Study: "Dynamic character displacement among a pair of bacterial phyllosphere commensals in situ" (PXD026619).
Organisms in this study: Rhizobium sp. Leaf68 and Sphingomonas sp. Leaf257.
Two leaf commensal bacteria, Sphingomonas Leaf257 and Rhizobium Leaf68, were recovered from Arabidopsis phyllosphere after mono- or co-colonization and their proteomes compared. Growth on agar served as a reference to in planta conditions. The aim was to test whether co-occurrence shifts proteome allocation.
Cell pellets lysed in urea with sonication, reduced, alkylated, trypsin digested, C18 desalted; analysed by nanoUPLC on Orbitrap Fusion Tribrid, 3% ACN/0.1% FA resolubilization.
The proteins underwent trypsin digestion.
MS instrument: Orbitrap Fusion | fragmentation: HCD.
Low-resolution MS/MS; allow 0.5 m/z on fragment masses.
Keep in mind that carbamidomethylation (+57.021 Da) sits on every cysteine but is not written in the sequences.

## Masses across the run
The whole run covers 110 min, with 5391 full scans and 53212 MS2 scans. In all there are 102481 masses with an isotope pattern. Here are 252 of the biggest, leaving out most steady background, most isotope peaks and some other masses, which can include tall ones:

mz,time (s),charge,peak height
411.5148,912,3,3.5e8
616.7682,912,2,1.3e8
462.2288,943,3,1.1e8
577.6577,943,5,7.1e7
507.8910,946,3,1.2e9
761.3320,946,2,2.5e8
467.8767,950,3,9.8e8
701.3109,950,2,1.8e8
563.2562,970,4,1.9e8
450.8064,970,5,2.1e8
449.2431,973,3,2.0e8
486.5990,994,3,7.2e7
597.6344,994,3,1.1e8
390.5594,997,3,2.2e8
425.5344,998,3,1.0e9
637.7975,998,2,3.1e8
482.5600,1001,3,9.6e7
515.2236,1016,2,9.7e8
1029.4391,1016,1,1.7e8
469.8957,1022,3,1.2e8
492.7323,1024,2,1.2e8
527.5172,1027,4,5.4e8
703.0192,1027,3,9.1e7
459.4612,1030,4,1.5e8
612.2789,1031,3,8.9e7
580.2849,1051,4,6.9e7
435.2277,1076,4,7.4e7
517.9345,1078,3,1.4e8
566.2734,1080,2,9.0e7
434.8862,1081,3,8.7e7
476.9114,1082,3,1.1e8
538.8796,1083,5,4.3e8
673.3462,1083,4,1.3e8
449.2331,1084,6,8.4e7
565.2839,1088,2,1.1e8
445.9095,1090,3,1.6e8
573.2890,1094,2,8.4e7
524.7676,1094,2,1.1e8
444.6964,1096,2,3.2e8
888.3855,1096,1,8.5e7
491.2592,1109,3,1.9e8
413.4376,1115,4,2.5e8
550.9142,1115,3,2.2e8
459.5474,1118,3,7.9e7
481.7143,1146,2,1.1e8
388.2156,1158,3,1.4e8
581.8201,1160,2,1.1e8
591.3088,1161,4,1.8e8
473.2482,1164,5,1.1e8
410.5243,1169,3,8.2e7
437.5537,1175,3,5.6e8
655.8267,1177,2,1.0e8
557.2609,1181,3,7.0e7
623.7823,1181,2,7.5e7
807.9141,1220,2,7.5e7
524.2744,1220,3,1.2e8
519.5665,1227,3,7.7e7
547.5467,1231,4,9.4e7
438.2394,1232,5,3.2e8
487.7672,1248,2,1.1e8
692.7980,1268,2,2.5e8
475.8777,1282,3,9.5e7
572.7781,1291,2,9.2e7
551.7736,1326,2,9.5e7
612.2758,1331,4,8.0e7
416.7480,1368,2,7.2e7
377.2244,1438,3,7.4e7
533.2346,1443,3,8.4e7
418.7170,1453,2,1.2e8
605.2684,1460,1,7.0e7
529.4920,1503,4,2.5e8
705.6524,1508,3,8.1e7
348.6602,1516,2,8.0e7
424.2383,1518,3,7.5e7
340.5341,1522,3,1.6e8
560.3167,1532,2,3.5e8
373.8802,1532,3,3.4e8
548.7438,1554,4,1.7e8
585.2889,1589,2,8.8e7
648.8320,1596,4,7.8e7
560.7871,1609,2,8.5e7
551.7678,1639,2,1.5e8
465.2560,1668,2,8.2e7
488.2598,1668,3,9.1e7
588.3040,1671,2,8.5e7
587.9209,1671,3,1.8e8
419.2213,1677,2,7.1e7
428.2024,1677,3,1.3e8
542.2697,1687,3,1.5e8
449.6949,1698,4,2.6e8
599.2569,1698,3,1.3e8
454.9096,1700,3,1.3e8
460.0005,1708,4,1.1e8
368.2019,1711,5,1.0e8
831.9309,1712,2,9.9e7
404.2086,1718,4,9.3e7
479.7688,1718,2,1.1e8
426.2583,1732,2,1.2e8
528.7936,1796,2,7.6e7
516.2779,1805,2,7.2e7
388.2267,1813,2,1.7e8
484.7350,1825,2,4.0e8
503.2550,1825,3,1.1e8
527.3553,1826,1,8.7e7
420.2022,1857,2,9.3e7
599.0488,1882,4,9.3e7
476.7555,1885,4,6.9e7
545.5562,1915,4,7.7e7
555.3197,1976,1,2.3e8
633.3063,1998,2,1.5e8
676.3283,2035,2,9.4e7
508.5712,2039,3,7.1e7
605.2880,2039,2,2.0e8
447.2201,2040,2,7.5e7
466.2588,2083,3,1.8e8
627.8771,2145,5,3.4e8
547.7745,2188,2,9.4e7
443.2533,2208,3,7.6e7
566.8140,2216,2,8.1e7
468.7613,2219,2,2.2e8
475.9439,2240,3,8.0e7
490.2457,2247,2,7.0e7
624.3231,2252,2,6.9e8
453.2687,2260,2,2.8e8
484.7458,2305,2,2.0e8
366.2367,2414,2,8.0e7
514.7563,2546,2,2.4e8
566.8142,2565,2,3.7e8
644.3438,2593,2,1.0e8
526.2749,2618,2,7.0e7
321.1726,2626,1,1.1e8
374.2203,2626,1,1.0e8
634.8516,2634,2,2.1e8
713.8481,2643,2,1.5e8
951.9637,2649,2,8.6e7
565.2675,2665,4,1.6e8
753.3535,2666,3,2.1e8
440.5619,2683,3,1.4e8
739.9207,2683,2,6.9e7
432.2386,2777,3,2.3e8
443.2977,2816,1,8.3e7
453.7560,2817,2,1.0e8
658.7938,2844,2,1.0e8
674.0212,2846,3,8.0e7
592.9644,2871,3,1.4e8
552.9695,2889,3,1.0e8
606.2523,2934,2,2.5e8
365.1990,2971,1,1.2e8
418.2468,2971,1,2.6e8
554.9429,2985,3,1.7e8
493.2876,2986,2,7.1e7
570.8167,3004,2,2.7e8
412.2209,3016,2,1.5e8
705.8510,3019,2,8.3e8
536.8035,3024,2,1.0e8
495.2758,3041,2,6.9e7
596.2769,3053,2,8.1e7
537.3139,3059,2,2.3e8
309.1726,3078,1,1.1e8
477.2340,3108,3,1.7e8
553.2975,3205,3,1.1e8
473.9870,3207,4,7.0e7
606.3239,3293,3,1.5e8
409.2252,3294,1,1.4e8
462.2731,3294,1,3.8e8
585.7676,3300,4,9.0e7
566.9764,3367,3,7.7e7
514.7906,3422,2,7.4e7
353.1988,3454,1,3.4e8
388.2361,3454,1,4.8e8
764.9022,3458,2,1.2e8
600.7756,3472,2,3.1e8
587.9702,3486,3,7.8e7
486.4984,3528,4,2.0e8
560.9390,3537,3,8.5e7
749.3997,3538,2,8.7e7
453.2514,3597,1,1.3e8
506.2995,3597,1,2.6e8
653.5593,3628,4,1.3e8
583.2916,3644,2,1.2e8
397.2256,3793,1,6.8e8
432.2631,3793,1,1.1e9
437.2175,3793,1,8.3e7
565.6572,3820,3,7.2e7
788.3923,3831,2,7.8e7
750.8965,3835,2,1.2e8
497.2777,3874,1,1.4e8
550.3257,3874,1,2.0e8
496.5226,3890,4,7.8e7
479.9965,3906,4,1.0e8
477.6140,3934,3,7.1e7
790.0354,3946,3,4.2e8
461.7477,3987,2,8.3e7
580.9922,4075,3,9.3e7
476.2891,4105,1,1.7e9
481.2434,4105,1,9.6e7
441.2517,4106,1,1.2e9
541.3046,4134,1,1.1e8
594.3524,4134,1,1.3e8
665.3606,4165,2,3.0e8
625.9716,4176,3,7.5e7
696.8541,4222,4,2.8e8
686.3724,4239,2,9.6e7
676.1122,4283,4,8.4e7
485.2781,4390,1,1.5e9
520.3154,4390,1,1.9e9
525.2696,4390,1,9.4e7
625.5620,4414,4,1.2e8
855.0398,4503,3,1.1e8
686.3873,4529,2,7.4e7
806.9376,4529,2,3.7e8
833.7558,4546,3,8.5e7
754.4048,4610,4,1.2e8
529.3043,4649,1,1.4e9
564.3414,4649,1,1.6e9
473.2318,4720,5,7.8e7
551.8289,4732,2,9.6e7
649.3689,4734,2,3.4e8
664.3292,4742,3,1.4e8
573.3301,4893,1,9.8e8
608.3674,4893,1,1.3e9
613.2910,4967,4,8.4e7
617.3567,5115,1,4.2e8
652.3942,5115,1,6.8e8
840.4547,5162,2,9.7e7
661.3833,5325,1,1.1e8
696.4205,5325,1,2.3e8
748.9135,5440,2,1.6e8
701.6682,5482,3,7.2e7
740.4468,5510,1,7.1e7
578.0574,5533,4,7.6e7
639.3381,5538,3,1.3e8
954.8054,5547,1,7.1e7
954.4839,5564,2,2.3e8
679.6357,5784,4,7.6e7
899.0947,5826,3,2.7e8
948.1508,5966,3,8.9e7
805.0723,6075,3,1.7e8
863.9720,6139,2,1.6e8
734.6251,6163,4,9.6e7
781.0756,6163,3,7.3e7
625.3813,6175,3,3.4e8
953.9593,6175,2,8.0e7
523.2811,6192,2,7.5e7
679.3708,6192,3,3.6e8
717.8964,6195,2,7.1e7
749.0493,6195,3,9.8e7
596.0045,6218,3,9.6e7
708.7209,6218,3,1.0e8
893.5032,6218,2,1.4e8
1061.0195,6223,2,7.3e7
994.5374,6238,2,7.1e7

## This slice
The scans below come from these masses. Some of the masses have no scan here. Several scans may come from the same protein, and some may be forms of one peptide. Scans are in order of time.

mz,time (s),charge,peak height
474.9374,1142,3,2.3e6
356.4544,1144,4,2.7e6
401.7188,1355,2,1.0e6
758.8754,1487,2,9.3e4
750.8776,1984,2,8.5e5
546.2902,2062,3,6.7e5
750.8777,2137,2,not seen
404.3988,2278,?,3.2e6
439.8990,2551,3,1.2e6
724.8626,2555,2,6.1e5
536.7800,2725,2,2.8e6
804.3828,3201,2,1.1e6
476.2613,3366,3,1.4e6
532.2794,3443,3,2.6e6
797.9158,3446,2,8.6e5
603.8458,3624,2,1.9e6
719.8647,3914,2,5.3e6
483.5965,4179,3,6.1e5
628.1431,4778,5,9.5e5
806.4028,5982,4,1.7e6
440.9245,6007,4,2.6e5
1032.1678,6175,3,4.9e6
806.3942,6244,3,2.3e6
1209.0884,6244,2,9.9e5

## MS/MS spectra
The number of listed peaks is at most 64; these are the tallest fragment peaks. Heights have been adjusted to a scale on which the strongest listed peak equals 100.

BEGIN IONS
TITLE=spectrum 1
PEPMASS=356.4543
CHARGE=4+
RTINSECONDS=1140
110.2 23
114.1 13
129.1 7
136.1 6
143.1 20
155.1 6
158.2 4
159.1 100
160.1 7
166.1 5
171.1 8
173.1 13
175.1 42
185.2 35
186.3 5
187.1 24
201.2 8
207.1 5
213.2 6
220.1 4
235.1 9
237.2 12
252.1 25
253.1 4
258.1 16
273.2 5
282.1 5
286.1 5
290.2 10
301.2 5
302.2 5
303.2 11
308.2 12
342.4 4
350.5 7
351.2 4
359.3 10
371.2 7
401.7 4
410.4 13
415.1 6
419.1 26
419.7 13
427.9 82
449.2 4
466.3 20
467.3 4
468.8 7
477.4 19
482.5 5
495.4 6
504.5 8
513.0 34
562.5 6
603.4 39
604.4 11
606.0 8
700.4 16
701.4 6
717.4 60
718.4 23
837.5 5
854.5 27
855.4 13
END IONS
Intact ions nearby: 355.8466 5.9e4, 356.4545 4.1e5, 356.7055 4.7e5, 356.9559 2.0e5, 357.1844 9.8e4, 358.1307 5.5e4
Best candidate: VLSVAVHNHYKR, 99%
From: ATP-dependent Clp protease ATP-binding subunit ClpX (clpX, A0A147IPJ9, Sphingomonas sanguinis)
Peak annotations:
- 110.2: imm H
- 136.1: imm Y
- 158.2: y(1)-NH3
- 175.1: y(1)
- 185.2: a(2)
- 213.2: b(2)
- 282.1: b(3)-H2O
- 303.2: y(2)
- 359.3: y(5)(2+)
- 427.9: y(6)(2+)
- 449.2: y(3)-NH3
- 466.3: y(3)
- 467.3: y(3) 13C
- 477.4: y(7)(2+)
- 513.0: y(8)(2+)
- 562.5: y(9)(2+)
- 603.4: y(4)
- 604.4: y(4) 13C
- 606.0: y(10)(2+)
- 700.4: y(5)-NH3
- 701.4: y(5)-NH3 13C
- 717.4: y(5)
- 718.4: y(5) 13C
- 837.5: y(6)-NH3
- 854.5: y(6)
- 855.4: y(6) 13C

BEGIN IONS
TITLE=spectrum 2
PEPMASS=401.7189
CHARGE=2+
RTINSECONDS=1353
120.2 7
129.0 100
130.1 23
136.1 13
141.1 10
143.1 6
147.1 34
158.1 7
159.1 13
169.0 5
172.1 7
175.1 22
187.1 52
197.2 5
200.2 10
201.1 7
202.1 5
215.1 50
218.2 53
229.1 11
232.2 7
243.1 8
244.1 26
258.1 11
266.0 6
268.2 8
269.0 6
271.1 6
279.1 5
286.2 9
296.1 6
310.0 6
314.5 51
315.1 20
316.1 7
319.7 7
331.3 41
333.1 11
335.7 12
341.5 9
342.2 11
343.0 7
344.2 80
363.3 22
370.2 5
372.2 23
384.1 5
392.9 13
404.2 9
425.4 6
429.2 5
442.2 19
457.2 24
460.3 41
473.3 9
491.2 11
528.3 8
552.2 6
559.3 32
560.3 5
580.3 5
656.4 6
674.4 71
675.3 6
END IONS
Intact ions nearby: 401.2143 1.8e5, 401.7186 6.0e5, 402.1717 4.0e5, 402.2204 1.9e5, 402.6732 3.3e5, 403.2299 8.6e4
Best candidate: GADVELAK, 95%
From: ATP-dependent Clp protease ATP-binding subunit ClpX (clpX, A0A147IPJ9, Sphingomonas sanguinis)
Peak annotations:
- 129.0: b(2)
- 147.1: y(1)
- 200.2: y(2)-H2O
- 218.2: y(2)
- 244.1: b(3)
- 315.1: a(4)
- 331.3: y(3)
- 392.9: precursor-H2O(2+)
- 442.2: y(4)-H2O
- 460.3: y(4)
- 559.3: y(5)
- 560.3: y(5) 13C
- 674.4: y(6)
- 675.3: y(6) 13C

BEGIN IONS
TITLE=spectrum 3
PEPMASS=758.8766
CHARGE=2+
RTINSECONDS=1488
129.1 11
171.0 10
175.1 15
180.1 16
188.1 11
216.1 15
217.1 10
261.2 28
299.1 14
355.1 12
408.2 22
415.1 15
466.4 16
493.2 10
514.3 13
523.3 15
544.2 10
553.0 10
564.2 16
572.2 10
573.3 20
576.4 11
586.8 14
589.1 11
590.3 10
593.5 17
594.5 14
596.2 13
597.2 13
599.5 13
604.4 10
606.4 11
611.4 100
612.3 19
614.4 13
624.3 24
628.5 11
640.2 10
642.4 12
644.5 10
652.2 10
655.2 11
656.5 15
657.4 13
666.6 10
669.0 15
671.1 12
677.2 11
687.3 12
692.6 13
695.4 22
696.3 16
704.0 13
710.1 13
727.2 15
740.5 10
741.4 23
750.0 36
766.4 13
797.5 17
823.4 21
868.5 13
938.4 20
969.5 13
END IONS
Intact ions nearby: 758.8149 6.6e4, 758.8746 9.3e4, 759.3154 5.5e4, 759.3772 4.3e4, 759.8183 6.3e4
Best candidate: LM[Oxidation]EGTTASVPPQGGR, 99%
From: ATP-dependent Clp protease ATP-binding subunit ClpX (clpX, A0A147IPJ9, Sphingomonas sanguinis)
Peak annotations:
- 175.1: y(1)
- 261.2: b(2)
- 514.3: y(5)
- 611.4: y(6)
- 612.3: y(6) 13C
- 750.0: precursor-H2O(2+)
- 797.5: y(8)
- 868.5: y(9)
- 969.5: y(10)

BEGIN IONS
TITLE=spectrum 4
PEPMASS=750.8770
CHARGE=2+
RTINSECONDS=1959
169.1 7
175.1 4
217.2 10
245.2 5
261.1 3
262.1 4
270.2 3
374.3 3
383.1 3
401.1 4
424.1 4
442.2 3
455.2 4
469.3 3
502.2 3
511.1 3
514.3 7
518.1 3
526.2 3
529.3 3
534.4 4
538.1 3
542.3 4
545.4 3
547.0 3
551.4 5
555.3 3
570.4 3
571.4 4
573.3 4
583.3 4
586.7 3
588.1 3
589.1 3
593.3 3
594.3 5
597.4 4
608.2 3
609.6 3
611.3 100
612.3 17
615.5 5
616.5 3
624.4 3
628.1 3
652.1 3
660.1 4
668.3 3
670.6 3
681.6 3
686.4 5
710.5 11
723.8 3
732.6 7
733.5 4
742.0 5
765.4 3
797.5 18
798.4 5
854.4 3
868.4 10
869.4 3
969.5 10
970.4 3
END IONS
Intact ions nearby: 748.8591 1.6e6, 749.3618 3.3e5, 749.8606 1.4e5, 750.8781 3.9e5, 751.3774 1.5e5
Against scan 3, the neutral mass is about 16.00 Da lighter. Shared peaks include scan 3's y(1), y(6), y(8), y(9) and y(10). Shifted by that mass: scan 3's b(2) to 245.2.
Best candidate: LMEGTTASVPPQGGR, 99%
From: ATP-dependent Clp protease ATP-binding subunit ClpX (clpX, A0A147IPJ9, Sphingomonas sanguinis)
Peak annotations:
- 175.1: y(1)
- 217.2: a(2)
- 245.2: b(2)
- 374.3: b(3)
- 593.3: y(6)-H2O
- 594.3: y(6)-NH3
- 611.3: y(6)
- 612.3: y(6) 13C
- 686.4: b(7)-H2O
- 710.5: y(7)
- 797.5: y(8)
- 798.4: y(8) 13C
- 868.4: y(9)
- 869.4: y(9) 13C
- 969.5: y(10)
- 970.4: y(10) 13C

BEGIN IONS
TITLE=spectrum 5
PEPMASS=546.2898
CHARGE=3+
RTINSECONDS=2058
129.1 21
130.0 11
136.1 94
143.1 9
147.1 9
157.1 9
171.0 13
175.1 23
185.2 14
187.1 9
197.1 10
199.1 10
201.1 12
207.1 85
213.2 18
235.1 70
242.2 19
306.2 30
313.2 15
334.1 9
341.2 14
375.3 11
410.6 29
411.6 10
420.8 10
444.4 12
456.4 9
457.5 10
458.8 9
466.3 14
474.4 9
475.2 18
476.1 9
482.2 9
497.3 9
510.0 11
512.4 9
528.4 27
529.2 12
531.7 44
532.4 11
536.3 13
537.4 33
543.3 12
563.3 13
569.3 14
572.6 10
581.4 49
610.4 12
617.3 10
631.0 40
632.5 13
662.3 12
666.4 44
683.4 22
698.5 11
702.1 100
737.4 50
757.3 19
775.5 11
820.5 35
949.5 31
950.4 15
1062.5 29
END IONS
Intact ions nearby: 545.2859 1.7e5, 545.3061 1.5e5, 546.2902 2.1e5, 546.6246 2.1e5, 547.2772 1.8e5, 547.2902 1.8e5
Best candidate: YAAAVVLEHNGHTVR, 99%
From: Penicillin-binding protein 2 (mrdA, A0ABU5LP18, Sphingomonas sanguinis)
Peak annotations:
- 136.1: imm Y
- 175.1: y(1)
- 207.1: a(2)
- 235.1: b(2)
- 306.2: b(3)
- 375.3: y(3)
- 410.6: y(7)(2+)
- 475.2: y(8)(2+)
- 512.4: y(4)
- 531.7: y(9)(2+)
- 563.3: b(11)(2+)
- 569.3: y(5)
- 581.4: y(10)(2+)
- 631.0: y(11)(2+)
- 666.4: y(12)(2+)
- 683.4: y(6)
- 702.1: y(13)(2+)
- 737.4: y(14)(2+)
- 820.5: y(7)
- 949.5: y(8)
- 950.4: y(8) 13C
- 1062.5: y(9)

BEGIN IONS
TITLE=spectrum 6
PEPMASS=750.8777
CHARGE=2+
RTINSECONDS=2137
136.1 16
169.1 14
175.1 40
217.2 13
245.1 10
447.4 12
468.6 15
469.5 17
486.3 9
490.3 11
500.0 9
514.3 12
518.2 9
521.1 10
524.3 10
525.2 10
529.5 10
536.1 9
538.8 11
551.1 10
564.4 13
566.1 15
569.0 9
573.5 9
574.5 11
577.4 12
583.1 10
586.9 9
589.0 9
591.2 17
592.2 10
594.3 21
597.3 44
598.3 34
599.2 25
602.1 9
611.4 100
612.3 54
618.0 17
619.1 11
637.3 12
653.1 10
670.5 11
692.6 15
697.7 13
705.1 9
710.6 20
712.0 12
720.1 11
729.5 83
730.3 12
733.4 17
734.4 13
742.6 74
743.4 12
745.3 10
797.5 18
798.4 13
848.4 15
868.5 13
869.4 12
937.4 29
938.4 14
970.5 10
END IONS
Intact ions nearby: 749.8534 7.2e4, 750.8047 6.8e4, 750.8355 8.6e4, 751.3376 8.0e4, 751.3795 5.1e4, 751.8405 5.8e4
The same precursor as scan 4, but 3 min later. Recurring here: scan 4's b(2), y(1), y(6), y(8) and y(9).
Best candidate: LMEGTTASVPPQGGR, 99%
From: ATP-dependent Clp protease ATP-binding subunit ClpX (clpX, A0A147IPJ9, Sphingomonas sanguinis)
Peak annotations:
- 175.1: y(1)
- 217.2: a(2)
- 245.1: b(2)
- 514.3: y(5) or b(5)-H2O
- 536.1: y(11)(2+)
- 564.4: y(12)(2+)
- 594.3: y(6)-NH3
- 611.4: y(6)
- 612.3: y(6) 13C
- 797.5: y(8)
- 868.5: y(9)

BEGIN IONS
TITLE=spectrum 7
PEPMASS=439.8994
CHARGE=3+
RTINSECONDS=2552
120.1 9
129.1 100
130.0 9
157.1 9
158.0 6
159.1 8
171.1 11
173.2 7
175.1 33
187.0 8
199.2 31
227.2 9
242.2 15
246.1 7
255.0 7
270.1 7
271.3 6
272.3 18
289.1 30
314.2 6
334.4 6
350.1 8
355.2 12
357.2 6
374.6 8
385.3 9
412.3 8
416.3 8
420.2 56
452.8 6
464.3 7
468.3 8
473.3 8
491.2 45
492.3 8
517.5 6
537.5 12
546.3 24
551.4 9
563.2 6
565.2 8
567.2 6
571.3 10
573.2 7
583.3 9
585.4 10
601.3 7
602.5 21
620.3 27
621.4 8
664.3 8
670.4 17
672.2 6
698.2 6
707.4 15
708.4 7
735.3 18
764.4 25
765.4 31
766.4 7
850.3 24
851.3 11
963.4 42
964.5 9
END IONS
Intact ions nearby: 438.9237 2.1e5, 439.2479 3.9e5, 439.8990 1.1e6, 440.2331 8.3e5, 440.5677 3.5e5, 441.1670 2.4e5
Best candidate: ILKLDDEAMNR, 99%
From: Penicillin-binding protein 2 (mrdA, A0ABU5LP18, Sphingomonas sanguinis)
Peak annotations:
- 157.1: y(1)-H2O
- 175.1: y(1)
- 199.2: a(2)
- 227.2: b(2)
- 246.1: y(4)(2+)
- 289.1: y(2)
- 355.2: b(3)
- 420.2: y(3)
- 468.3: b(4)
- 491.2: y(4)
- 492.3: y(4) 13C
- 546.3: y(9)(2+)
- 563.2: b(10)-H2O(2+)
- 583.3: b(5)
- 620.3: y(5)
- 621.4: y(5) 13C
- 735.3: y(6)
- 850.3: y(7)
- 851.3: y(7) 13C
- 963.4: y(8)
- 964.5: y(8) 13C

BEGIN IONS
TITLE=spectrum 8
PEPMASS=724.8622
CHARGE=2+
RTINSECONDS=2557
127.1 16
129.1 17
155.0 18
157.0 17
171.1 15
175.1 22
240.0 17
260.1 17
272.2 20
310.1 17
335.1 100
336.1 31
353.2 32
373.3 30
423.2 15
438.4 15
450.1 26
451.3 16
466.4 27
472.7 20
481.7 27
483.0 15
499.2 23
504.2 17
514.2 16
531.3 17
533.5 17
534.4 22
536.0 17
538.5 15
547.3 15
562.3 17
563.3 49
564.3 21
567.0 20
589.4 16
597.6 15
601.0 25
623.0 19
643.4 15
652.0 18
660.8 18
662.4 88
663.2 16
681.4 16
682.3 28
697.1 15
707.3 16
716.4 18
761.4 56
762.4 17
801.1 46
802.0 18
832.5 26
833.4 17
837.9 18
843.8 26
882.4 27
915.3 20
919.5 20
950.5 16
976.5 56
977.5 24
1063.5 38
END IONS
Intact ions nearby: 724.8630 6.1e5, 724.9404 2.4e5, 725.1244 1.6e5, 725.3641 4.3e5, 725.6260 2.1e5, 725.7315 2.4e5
Best candidate: LGTNSGSAVVLDCR, 99%
From: Penicillin-binding protein 2 (mrdA, A0ABU5LP18, Sphingomonas sanguinis)
Peak annotations:
- 171.1: b(2)
- 175.1: y(1)
- 272.2: b(3)
- 335.1: y(2)
- 450.1: y(3)
- 563.3: y(4)
- 564.3: y(4) 13C
- 589.4: y(11)(2+)
- 662.4: y(5)
- 663.2: y(5) 13C
- 761.4: y(6)
- 762.4: y(6) 13C
- 832.5: y(7)
- 833.4: y(7) 13C
- 919.5: y(8)
- 976.5: y(9)
- 977.5: y(9) 13C
- 1063.5: y(10)

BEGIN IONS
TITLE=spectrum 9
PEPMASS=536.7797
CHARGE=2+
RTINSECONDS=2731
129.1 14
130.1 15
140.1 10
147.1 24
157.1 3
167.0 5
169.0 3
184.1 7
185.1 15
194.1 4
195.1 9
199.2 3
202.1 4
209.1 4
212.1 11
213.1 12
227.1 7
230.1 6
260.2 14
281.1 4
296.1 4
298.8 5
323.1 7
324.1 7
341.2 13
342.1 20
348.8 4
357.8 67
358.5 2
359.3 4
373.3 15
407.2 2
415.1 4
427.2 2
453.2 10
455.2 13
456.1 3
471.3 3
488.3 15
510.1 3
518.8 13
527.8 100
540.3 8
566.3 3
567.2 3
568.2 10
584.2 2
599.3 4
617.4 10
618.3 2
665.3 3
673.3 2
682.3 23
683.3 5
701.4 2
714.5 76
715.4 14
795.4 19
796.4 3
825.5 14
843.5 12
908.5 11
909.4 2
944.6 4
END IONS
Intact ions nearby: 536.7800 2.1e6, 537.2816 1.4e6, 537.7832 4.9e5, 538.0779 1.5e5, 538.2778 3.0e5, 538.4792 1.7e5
Best candidate: QTEPEDLLK, 99%
From: ATP-dependent Clp protease ATP-binding subunit ClpX (clpX, A0A147IPJ9, Sphingomonas sanguinis)
Peak annotations:
- 129.1: y(1)-H2O
- 130.1: y(1)-NH3
- 147.1: y(1)
- 202.1: a(2)
- 212.1: b(2)-H2O
- 213.1: b(2)-NH3
- 230.1: b(2)
- 260.2: y(2)
- 341.2: b(3)-H2O
- 342.1: b(3)-NH3
- 357.8: y(6)(2+)
- 359.3: b(3)
- 373.3: y(3)
- 471.3: y(4)-NH3
- 488.3: y(4)
- 527.8: precursor-H2O(2+)
- 567.2: b(5)-H2O
- 568.2: b(5)-NH3
- 599.3: y(5)-H2O
- 617.4: y(5)
- 618.3: y(5) 13C
- 682.3: b(6)-H2O
- 714.5: y(6)
- 715.4: y(6) 13C
- 795.4: b(7)-H2O
- 825.5: y(7)-H2O
- 843.5: y(7)
- 908.5: b(8)-H2O
- 944.6: y(8)

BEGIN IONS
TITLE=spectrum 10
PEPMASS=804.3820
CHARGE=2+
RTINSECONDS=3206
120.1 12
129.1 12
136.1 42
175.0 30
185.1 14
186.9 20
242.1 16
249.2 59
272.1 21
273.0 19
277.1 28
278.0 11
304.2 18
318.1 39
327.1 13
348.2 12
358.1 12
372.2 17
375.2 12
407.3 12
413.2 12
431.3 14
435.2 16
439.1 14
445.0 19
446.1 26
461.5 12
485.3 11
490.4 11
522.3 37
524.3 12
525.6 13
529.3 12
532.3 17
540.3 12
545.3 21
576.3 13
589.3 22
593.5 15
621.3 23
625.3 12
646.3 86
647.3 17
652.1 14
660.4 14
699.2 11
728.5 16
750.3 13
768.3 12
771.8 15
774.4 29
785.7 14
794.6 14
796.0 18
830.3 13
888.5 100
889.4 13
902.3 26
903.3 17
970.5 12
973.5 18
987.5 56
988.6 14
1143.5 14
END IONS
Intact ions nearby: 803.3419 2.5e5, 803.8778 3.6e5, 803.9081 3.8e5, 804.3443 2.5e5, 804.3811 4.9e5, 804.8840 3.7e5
Best candidate: DAMFGVVNQGGTGGAAR, 99%
From: Penicillin-binding protein 2 (mrdA, A0ABU5LP18, Sphingomonas sanguinis)
Peak annotations:
- 120.1: imm F
- 175.0: y(1)
- 186.9: b(2)
- 318.1: b(3)
- 413.2: y(5)-H2O
- 431.3: y(5)
- 522.3: b(5)
- 532.3: y(6)
- 589.3: y(7)
- 621.3: b(6)
- 646.3: y(8)
- 647.3: y(8) 13C
- 774.4: y(9)
- 888.5: y(10)
- 889.4: y(10) 13C
- 970.5: y(11)-NH3
- 987.5: y(11)
- 988.6: y(11) 13C
- 1143.5: y(13)

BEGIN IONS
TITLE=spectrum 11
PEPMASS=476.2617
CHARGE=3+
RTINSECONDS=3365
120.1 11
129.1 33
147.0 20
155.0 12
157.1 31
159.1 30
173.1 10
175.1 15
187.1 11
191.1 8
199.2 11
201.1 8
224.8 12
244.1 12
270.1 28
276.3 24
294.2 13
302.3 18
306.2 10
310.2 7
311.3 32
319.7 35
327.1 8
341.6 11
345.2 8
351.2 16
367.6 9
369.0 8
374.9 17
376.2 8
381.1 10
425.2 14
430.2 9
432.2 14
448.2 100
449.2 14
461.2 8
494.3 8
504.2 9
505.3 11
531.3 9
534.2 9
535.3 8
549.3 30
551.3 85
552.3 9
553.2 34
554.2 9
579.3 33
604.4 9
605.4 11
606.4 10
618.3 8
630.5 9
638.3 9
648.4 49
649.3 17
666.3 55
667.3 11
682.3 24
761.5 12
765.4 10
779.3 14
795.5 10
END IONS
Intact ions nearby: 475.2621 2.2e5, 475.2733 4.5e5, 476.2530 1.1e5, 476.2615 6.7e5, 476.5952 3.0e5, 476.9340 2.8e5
Best candidate: ATHDQLLVTPGFK, 99%
From: Penicillin-binding protein 2 (mrdA, A0ABU5LP18, Sphingomonas sanguinis)
Peak annotations:
- 120.1: imm F
- 129.1: y(1)-H2O
- 147.0: y(1)
- 155.0: b(2)-H2O
- 173.1: b(2)
- 224.8: y(4)(2+)
- 294.2: y(2)
- 310.2: b(3)
- 351.2: y(3)
- 425.2: b(4)
- 448.2: y(4)
- 449.2: y(4) 13C
- 549.3: y(5)
- 553.2: b(5)
- 554.2: b(5) 13C
- 648.4: y(6)
- 649.3: y(6) 13C
- 666.3: b(6)
- 667.3: b(6) 13C
- 761.5: y(7)
- 779.3: b(7)

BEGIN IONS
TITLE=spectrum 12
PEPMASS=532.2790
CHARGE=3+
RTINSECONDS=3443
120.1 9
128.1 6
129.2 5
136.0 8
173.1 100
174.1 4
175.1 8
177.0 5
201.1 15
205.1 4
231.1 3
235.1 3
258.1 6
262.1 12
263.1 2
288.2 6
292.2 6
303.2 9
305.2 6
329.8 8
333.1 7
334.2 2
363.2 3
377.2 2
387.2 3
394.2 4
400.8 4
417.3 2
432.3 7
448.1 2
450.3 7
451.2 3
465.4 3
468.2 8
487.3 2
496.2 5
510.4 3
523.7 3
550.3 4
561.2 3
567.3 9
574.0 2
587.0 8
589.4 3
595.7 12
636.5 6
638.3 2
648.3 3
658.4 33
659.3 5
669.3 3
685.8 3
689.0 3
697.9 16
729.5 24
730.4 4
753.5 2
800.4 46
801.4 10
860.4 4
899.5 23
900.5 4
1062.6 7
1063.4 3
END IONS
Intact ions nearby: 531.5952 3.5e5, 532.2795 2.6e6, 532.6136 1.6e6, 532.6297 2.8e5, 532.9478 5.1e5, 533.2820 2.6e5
Best candidate: SIGFGAYVAAPEEKR, 99%
From: ATP-dependent Clp protease ATP-binding subunit ClpX (clpX, A0A147IPJ9, Sphingomonas sanguinis)
Peak annotations:
- 120.1: imm F
- 136.0: imm Y
- 173.1: a(2)
- 175.1: y(1)
- 201.1: b(2)
- 258.1: b(3)
- 303.2: y(2)
- 329.8: y(5)(2+)
- 387.2: b(4)-H2O
- 400.8: y(7)(2+)
- 432.3: y(3)
- 450.3: y(8)(2+)
- 567.3: y(10)(2+)
- 595.7: y(11)(2+)
- 658.4: y(5)
- 659.3: y(5) 13C
- 669.3: y(12)(2+)
- 697.9: y(13)(2+)
- 729.5: y(6)
- 730.4: y(6) 13C
- 800.4: y(7)
- 801.4: y(7) 13C
- 899.5: y(8)
- 900.5: y(8) 13C
- 1062.6: y(9)
- 1063.4: y(9) 13C

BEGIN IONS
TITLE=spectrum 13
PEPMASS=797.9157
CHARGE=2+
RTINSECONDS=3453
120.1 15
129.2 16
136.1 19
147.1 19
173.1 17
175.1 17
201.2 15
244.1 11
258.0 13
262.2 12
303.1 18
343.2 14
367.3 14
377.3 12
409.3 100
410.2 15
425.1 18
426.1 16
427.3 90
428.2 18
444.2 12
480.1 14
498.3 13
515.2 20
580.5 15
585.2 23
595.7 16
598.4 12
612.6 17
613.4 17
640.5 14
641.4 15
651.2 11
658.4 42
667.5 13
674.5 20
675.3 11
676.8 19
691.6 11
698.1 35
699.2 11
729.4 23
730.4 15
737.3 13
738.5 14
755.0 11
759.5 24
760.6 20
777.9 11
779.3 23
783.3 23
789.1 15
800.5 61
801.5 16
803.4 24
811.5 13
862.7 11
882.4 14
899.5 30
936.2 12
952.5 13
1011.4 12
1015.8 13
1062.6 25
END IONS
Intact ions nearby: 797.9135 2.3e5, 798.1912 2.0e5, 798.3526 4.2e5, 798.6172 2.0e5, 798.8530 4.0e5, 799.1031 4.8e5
Same neutral mass as scan 12, at another charge and at about the same time. The peaks in common include scan 12's y(1), y(2), y(5), y(6), y(7), y(8), y(9) and y(13)(2+).
Best candidate: SIGFGAYVAAPEEKR, 99%
From: ATP-dependent Clp protease ATP-binding subunit ClpX (clpX, A0A147IPJ9, Sphingomonas sanguinis)
Peak annotations:
- 120.1: imm F
- 136.1: imm Y
- 173.1: a(2)
- 175.1: y(1)
- 201.2: b(2)
- 258.0: b(3)
- 303.1: y(2)
- 377.3: a(4)
- 444.2: b(5)-H2O
- 641.4: y(5)-NH3
- 658.4: y(5)
- 698.1: y(13)(2+)
- 729.4: y(6)
- 789.1: precursor-H2O(2+)
- 800.5: y(7)
- 801.5: y(7) 13C
- 899.5: y(8)
- 1062.6: y(9)

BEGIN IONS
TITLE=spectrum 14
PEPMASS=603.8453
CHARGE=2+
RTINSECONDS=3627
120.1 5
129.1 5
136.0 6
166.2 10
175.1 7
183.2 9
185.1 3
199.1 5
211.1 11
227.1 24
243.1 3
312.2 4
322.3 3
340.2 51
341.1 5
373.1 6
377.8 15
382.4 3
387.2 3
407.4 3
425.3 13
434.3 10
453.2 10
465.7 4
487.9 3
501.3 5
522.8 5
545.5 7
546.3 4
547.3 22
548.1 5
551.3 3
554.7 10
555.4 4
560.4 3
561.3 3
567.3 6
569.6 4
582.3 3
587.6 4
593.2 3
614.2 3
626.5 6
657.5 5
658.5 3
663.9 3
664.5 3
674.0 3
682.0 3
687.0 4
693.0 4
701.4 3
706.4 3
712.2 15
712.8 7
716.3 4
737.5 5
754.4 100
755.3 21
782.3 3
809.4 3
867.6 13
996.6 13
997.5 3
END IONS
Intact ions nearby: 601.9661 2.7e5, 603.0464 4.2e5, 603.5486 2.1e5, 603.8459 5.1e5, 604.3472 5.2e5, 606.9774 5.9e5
Best candidate: LPELPGVQPTR, 99%
From: Penicillin-binding protein 2 (mrdA, A0ABU5LP18, Sphingomonas sanguinis)
Peak annotations:
- 175.1: y(1)
- 183.2: a(2)
- 211.1: b(2)
- 312.2: a(3)
- 322.3: b(3)-H2O
- 340.2: b(3)
- 377.8: y(7)(2+)
- 425.3: a(4)
- 434.3: y(8)(2+)
- 453.2: b(4)
- 501.3: y(4)
- 547.3: y(10)(2+)
- 582.3: y(5)-H2O
- 657.5: y(6)
- 706.4: b(7)
- 737.5: y(7)-NH3
- 754.4: y(7)
- 755.3: y(7) 13C
- 867.6: y(8)
- 996.6: y(9)
- 997.5: y(9) 13C

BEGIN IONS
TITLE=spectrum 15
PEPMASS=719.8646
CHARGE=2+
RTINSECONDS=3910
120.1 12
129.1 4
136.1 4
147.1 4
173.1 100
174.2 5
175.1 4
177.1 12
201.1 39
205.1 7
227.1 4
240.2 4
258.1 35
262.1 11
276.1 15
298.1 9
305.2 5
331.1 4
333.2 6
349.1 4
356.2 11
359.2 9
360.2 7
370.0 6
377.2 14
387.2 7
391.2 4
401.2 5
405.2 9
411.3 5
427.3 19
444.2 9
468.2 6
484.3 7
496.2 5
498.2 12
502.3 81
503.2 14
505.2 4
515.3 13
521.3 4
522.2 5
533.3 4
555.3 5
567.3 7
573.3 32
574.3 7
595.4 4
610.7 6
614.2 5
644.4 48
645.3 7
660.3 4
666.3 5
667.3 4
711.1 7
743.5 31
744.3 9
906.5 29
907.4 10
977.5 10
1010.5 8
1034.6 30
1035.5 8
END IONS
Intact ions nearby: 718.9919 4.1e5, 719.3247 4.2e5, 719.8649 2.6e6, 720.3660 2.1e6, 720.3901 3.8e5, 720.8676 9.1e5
Against scan 12, this peptide measures about 156.10 Da lighter. Recurring here: that scan's b(2) and b(3). Moved by the same mass: that scan's y(2) to 147.1 (y(1) here), y(3) to 276.1 (y(2) here), y(5) to 502.3 (y(4) here), y(6) to 573.3 (y(5) here), y(7) to 644.4 (y(6) here).
Best candidate: SIGFGAYVAAPEEK, 99%
From: ATP-dependent Clp protease ATP-binding subunit ClpX (clpX, A0A147IPJ9, Sphingomonas sanguinis)
Peak annotations:
- 120.1: imm F
- 129.1: y(1)-H2O
- 136.1: imm Y
- 147.1: y(1)
- 173.1: a(2)
- 201.1: b(2)
- 240.2: b(3)-H2O
- 258.1: b(3)
- 276.1: y(2)
- 377.2: a(4)
- 405.2: y(3) or b(4)
- 444.2: b(5)-H2O
- 484.3: y(4)-H2O
- 502.3: y(4)
- 503.2: y(4) 13C
- 505.2: a(6)
- 515.3: b(6)-H2O
- 533.3: b(6)
- 555.3: y(5)-H2O
- 573.3: y(5)
- 574.3: y(5) 13C
- 644.4: y(6)
- 645.3: y(6) 13C
- 743.5: y(7)
- 744.3: y(7) 13C
- 906.5: y(8)
- 907.4: y(8) 13C
- 977.5: y(9)
- 1034.6: y(10) or b(11)

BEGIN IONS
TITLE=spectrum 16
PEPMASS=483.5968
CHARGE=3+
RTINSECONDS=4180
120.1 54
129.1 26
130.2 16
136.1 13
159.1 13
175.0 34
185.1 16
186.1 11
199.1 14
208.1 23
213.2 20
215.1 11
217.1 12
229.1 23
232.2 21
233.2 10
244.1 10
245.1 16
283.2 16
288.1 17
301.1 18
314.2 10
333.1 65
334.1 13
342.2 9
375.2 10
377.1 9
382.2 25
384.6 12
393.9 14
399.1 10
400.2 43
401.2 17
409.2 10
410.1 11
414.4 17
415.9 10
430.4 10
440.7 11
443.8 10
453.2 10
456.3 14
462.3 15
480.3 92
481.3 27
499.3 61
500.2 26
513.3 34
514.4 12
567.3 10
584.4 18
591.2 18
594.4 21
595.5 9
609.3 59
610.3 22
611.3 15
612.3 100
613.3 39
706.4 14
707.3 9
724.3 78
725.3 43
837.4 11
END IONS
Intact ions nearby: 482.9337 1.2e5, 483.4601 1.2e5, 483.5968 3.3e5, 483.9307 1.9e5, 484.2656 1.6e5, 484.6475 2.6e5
Best candidate: none found

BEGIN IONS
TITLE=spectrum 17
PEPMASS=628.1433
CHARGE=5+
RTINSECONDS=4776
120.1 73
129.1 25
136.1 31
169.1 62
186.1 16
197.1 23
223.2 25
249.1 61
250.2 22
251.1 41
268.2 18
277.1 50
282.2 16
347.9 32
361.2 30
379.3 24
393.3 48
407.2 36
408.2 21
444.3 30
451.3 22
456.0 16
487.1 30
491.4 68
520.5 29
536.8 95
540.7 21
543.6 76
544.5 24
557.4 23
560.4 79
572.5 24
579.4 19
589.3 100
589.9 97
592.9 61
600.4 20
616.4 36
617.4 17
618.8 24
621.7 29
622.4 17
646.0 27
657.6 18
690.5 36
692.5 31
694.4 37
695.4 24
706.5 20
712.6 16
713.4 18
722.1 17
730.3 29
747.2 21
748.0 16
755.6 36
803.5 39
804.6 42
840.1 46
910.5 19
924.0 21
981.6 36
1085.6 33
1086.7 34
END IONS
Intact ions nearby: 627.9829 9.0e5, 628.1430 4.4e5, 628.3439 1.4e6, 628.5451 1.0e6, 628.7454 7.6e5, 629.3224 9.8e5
Best candidate: HLQPSMLAHQVHLDAPALPVASEHLAVVR, 99%
From: Penicillin-binding protein 2 (mrdA, A0ABU5LP18, Sphingomonas sanguinis)
Peak annotations:
- 223.2: a(2)
- 251.1: b(2)
- 282.2: b(5)(2+)
- 347.9: b(6)(2+) or y(6)(2+)
- 361.2: b(3)-H2O
- 379.3: b(3)
- 444.3: y(4)
- 456.0: y(8)(2+)
- 487.1: y(14)(3+)
- 491.4: y(9)(2+)
- 536.8: b(14)(3+)
- 557.4: y(5)
- 560.4: b(15)(3+)
- 572.5: b(10)(2+)
- 592.9: b(16)(3+)
- 616.4: b(17)(3+)
- 621.7: b(11)(2+)
- 646.0: y(12)(2+)
- 690.5: b(12)(2+)
- 694.4: y(6) or b(6)
- 730.3: y(14)(2+)
- 747.2: b(13)(2+)
- 804.6: b(14)(2+)
- 840.1: b(15)(2+)
- 910.5: y(8)
- 924.0: b(17)(2+)
- 981.6: y(9)

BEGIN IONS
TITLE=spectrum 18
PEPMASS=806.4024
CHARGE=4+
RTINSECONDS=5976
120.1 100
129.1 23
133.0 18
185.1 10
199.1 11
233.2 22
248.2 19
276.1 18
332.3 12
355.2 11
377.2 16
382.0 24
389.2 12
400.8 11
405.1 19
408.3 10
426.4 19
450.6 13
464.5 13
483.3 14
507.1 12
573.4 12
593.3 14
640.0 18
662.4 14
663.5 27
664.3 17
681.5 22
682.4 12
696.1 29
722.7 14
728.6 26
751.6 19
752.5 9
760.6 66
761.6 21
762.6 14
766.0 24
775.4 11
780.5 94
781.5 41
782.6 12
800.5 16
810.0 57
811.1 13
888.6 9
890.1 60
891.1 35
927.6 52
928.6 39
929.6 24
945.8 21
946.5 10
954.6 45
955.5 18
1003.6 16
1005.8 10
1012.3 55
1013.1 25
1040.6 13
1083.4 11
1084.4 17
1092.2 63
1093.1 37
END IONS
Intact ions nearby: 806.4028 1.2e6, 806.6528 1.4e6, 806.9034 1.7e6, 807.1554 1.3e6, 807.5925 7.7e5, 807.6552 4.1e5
Best candidate: KLIAGPTVFICDECVELCNDIIREETK, 99%
From: ATP-dependent Clp protease ATP-binding subunit ClpX (clpX, A0A147IPJ9, Sphingomonas sanguinis)
Peak annotations:
- 120.1: imm F
- 129.1: y(1)-H2O
- 248.2: y(2)
- 355.2: b(3)
- 377.2: y(3)
- 408.3: b(4)-H2O
- 426.4: b(4)
- 464.5: b(9)(2+)
- 483.3: b(5)
- 662.4: y(5)
- 663.5: b(7)-H2O
- 681.5: b(7)
- 682.4: b(7) 13C
- 696.1: y(11)(2+)
- 728.6: y(17)(3+)
- 760.6: y(12)(2+)
- 775.4: y(6)
- 780.5: b(8)
- 781.5: b(8) 13C
- 810.0: y(13)(2+)
- 888.6: y(7)
- 890.1: y(14)(2+)
- 927.6: b(9)
- 928.6: b(9) 13C
- 954.6: y(15)(2+)
- 1003.6: y(8)
- 1012.3: y(16)(2+)
- 1040.6: b(10)
- 1092.2: y(17)(2+)

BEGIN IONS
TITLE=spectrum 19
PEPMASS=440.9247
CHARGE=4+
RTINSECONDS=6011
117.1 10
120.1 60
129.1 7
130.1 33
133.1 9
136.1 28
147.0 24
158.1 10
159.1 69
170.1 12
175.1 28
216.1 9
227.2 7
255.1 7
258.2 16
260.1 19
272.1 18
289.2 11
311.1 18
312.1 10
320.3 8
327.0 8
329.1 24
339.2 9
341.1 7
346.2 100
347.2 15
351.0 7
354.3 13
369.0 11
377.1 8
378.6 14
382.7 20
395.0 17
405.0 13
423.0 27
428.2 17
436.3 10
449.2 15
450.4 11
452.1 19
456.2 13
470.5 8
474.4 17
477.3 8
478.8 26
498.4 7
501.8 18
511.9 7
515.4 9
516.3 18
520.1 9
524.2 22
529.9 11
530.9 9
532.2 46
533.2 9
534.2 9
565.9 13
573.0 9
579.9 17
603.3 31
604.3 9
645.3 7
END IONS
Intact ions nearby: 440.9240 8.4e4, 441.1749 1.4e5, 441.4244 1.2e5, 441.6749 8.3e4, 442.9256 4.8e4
Best candidate: no reliable match

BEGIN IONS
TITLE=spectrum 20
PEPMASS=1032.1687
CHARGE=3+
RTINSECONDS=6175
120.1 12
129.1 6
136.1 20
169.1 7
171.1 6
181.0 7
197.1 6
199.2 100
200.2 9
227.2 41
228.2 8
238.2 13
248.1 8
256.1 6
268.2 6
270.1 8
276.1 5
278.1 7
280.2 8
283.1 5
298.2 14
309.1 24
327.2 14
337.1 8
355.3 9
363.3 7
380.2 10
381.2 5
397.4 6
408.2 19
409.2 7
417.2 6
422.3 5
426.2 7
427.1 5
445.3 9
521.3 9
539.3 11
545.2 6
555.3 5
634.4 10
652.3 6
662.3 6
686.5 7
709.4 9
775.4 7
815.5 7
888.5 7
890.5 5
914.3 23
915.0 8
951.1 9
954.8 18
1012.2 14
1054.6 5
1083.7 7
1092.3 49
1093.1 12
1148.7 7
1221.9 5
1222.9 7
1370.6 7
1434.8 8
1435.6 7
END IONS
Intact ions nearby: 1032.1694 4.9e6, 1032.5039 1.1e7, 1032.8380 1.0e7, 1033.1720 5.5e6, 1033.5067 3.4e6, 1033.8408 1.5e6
Compared with scan 18, the neutral mass is about 128.10 Da lighter. The peaks in common include scan 18's y(2), y(5), y(6), y(7), y(15)(2+), y(16)(2+) and y(17)(2+). Shifted by that mass: scan 18's b(3) to 227.2 (b(2) here), b(4) to 298.2 (b(3) here), b(5) to 355.3 (b(4) here), b(8) to 652.3 (b(7) here).
Best candidate: LIAGPTVFICDECVELCNDIIREETK, 90%
From: ATP-dependent Clp protease ATP-binding subunit ClpX (clpX, A0A147IPJ9, Sphingomonas sanguinis)
Peak annotations:
- 120.1: imm F
- 129.1: y(1)-H2O
- 199.2: a(2)
- 227.2: b(2)
- 248.1: y(2)
- 270.1: a(3)
- 280.2: b(3)-H2O
- 298.2: b(3)
- 337.1: b(4)-H2O
- 355.3: b(4)
- 634.4: b(7)-H2O
- 652.3: b(7)
- 662.3: y(5)
- 775.4: y(6)
- 888.5: y(7)
- 914.3: y(22)(3+)
- 954.8: y(15)(2+)
- 1012.2: y(16)(2+)
- 1054.6: b(10)-H2O
- 1092.3: y(17)(2+)
- 1148.7: y(18)(2+)
- 1370.6: y(22)(2+)
- 1434.8: y(24)(2+)

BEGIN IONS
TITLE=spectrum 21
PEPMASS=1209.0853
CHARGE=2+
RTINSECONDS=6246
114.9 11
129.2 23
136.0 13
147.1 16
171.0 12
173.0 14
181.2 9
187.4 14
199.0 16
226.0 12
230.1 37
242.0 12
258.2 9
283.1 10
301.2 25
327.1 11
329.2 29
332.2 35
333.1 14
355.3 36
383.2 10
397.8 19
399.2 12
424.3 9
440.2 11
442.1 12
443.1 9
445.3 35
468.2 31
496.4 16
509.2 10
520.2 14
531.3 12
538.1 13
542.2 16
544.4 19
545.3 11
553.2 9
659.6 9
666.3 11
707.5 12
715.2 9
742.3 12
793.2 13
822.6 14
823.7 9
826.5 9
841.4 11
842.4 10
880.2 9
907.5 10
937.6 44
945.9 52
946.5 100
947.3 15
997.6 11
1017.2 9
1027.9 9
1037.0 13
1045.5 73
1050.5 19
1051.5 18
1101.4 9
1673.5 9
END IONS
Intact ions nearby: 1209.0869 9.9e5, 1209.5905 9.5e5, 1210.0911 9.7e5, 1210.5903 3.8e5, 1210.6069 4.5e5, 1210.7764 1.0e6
Best candidate: DGGVPTPQEICNVLDDYVIGQK, 99%
From: ATP-dependent Clp protease ATP-binding subunit ClpX (clpX, A0A147IPJ9, Sphingomonas sanguinis)
Peak annotations:
- 136.0: imm Y
- 147.1: y(1)
- 173.0: b(2)
- 230.1: b(3)
- 258.2: y(2)-NH3
- 301.2: a(4)
- 329.2: b(4)
- 332.2: y(3)
- 445.3: y(4)
- 509.2: b(6)-H2O
- 544.4: y(5)
- 707.5: y(6)
- 822.6: y(7)
- 823.7: y(7) 13C
- 937.6: y(8)
- 945.9: y(16)(2+)
- 1045.5: y(18)(2+)
- 1050.5: y(9)

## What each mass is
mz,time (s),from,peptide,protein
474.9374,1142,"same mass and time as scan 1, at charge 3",VLSVAVHNHYKR,clpX
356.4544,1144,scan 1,VLSVAVHNHYKR,clpX
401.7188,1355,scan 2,GADVELAK,clpX
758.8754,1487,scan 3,LM[Oxidation]EGTTASVPPQGGR,clpX
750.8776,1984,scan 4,LMEGTTASVPPQGGR,clpX
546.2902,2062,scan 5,YAAAVVLEHNGHTVR,mrdA
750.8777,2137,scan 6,LMEGTTASVPPQGGR,clpX
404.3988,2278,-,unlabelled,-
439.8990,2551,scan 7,ILKLDDEAMNR,mrdA
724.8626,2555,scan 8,LGTNSGSAVVLDCR,mrdA
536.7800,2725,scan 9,QTEPEDLLK,clpX
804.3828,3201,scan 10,DAMFGVVNQGGTGGAAR,mrdA
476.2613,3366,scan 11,ATHDQLLVTPGFK,mrdA
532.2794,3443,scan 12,SIGFGAYVAAPEEKR,clpX
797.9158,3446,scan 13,SIGFGAYVAAPEEKR,clpX
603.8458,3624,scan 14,LPELPGVQPTR,mrdA
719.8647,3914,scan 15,SIGFGAYVAAPEEK,clpX
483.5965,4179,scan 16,unlabelled,-
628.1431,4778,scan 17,HLQPSMLAHQVHLDAPALPVASEHLAVVR,mrdA
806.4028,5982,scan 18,KLIAGPTVFICDECVELCNDIIREETK,clpX
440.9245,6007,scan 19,unlabelled,-
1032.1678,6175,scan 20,LIAGPTVFICDECVELCNDIIREETK,clpX
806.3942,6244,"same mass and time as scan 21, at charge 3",DGGVPTPQEICNVLDDYVIGQK,clpX
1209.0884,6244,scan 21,DGGVPTPQEICNVLDDYVIGQK,clpX

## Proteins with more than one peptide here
- Scans 1, 2, 3, 4, 6, 9, 12, 13, 15, 18, 20 and 21: 9 peptides of ATP-dependent Clp protease ATP-binding subunit ClpX (clpX, A0A147IPJ9, Sphingomonas sanguinis). These scans cover residues 27-53, 61-82, 87-98, 105-112, 214-228, 266-280 and 287-295 of its 423 residues.
- Scans 5, 7, 8, 10, 11, 14 and 17: 7 peptides of Penicillin-binding protein 2 (mrdA, A0ABU5LP18, Sphingomonas sanguinis). These scans cover residues 108-118, 150-160, 189-201, 263-276, 471-516 and 572-586 of its 688 residues.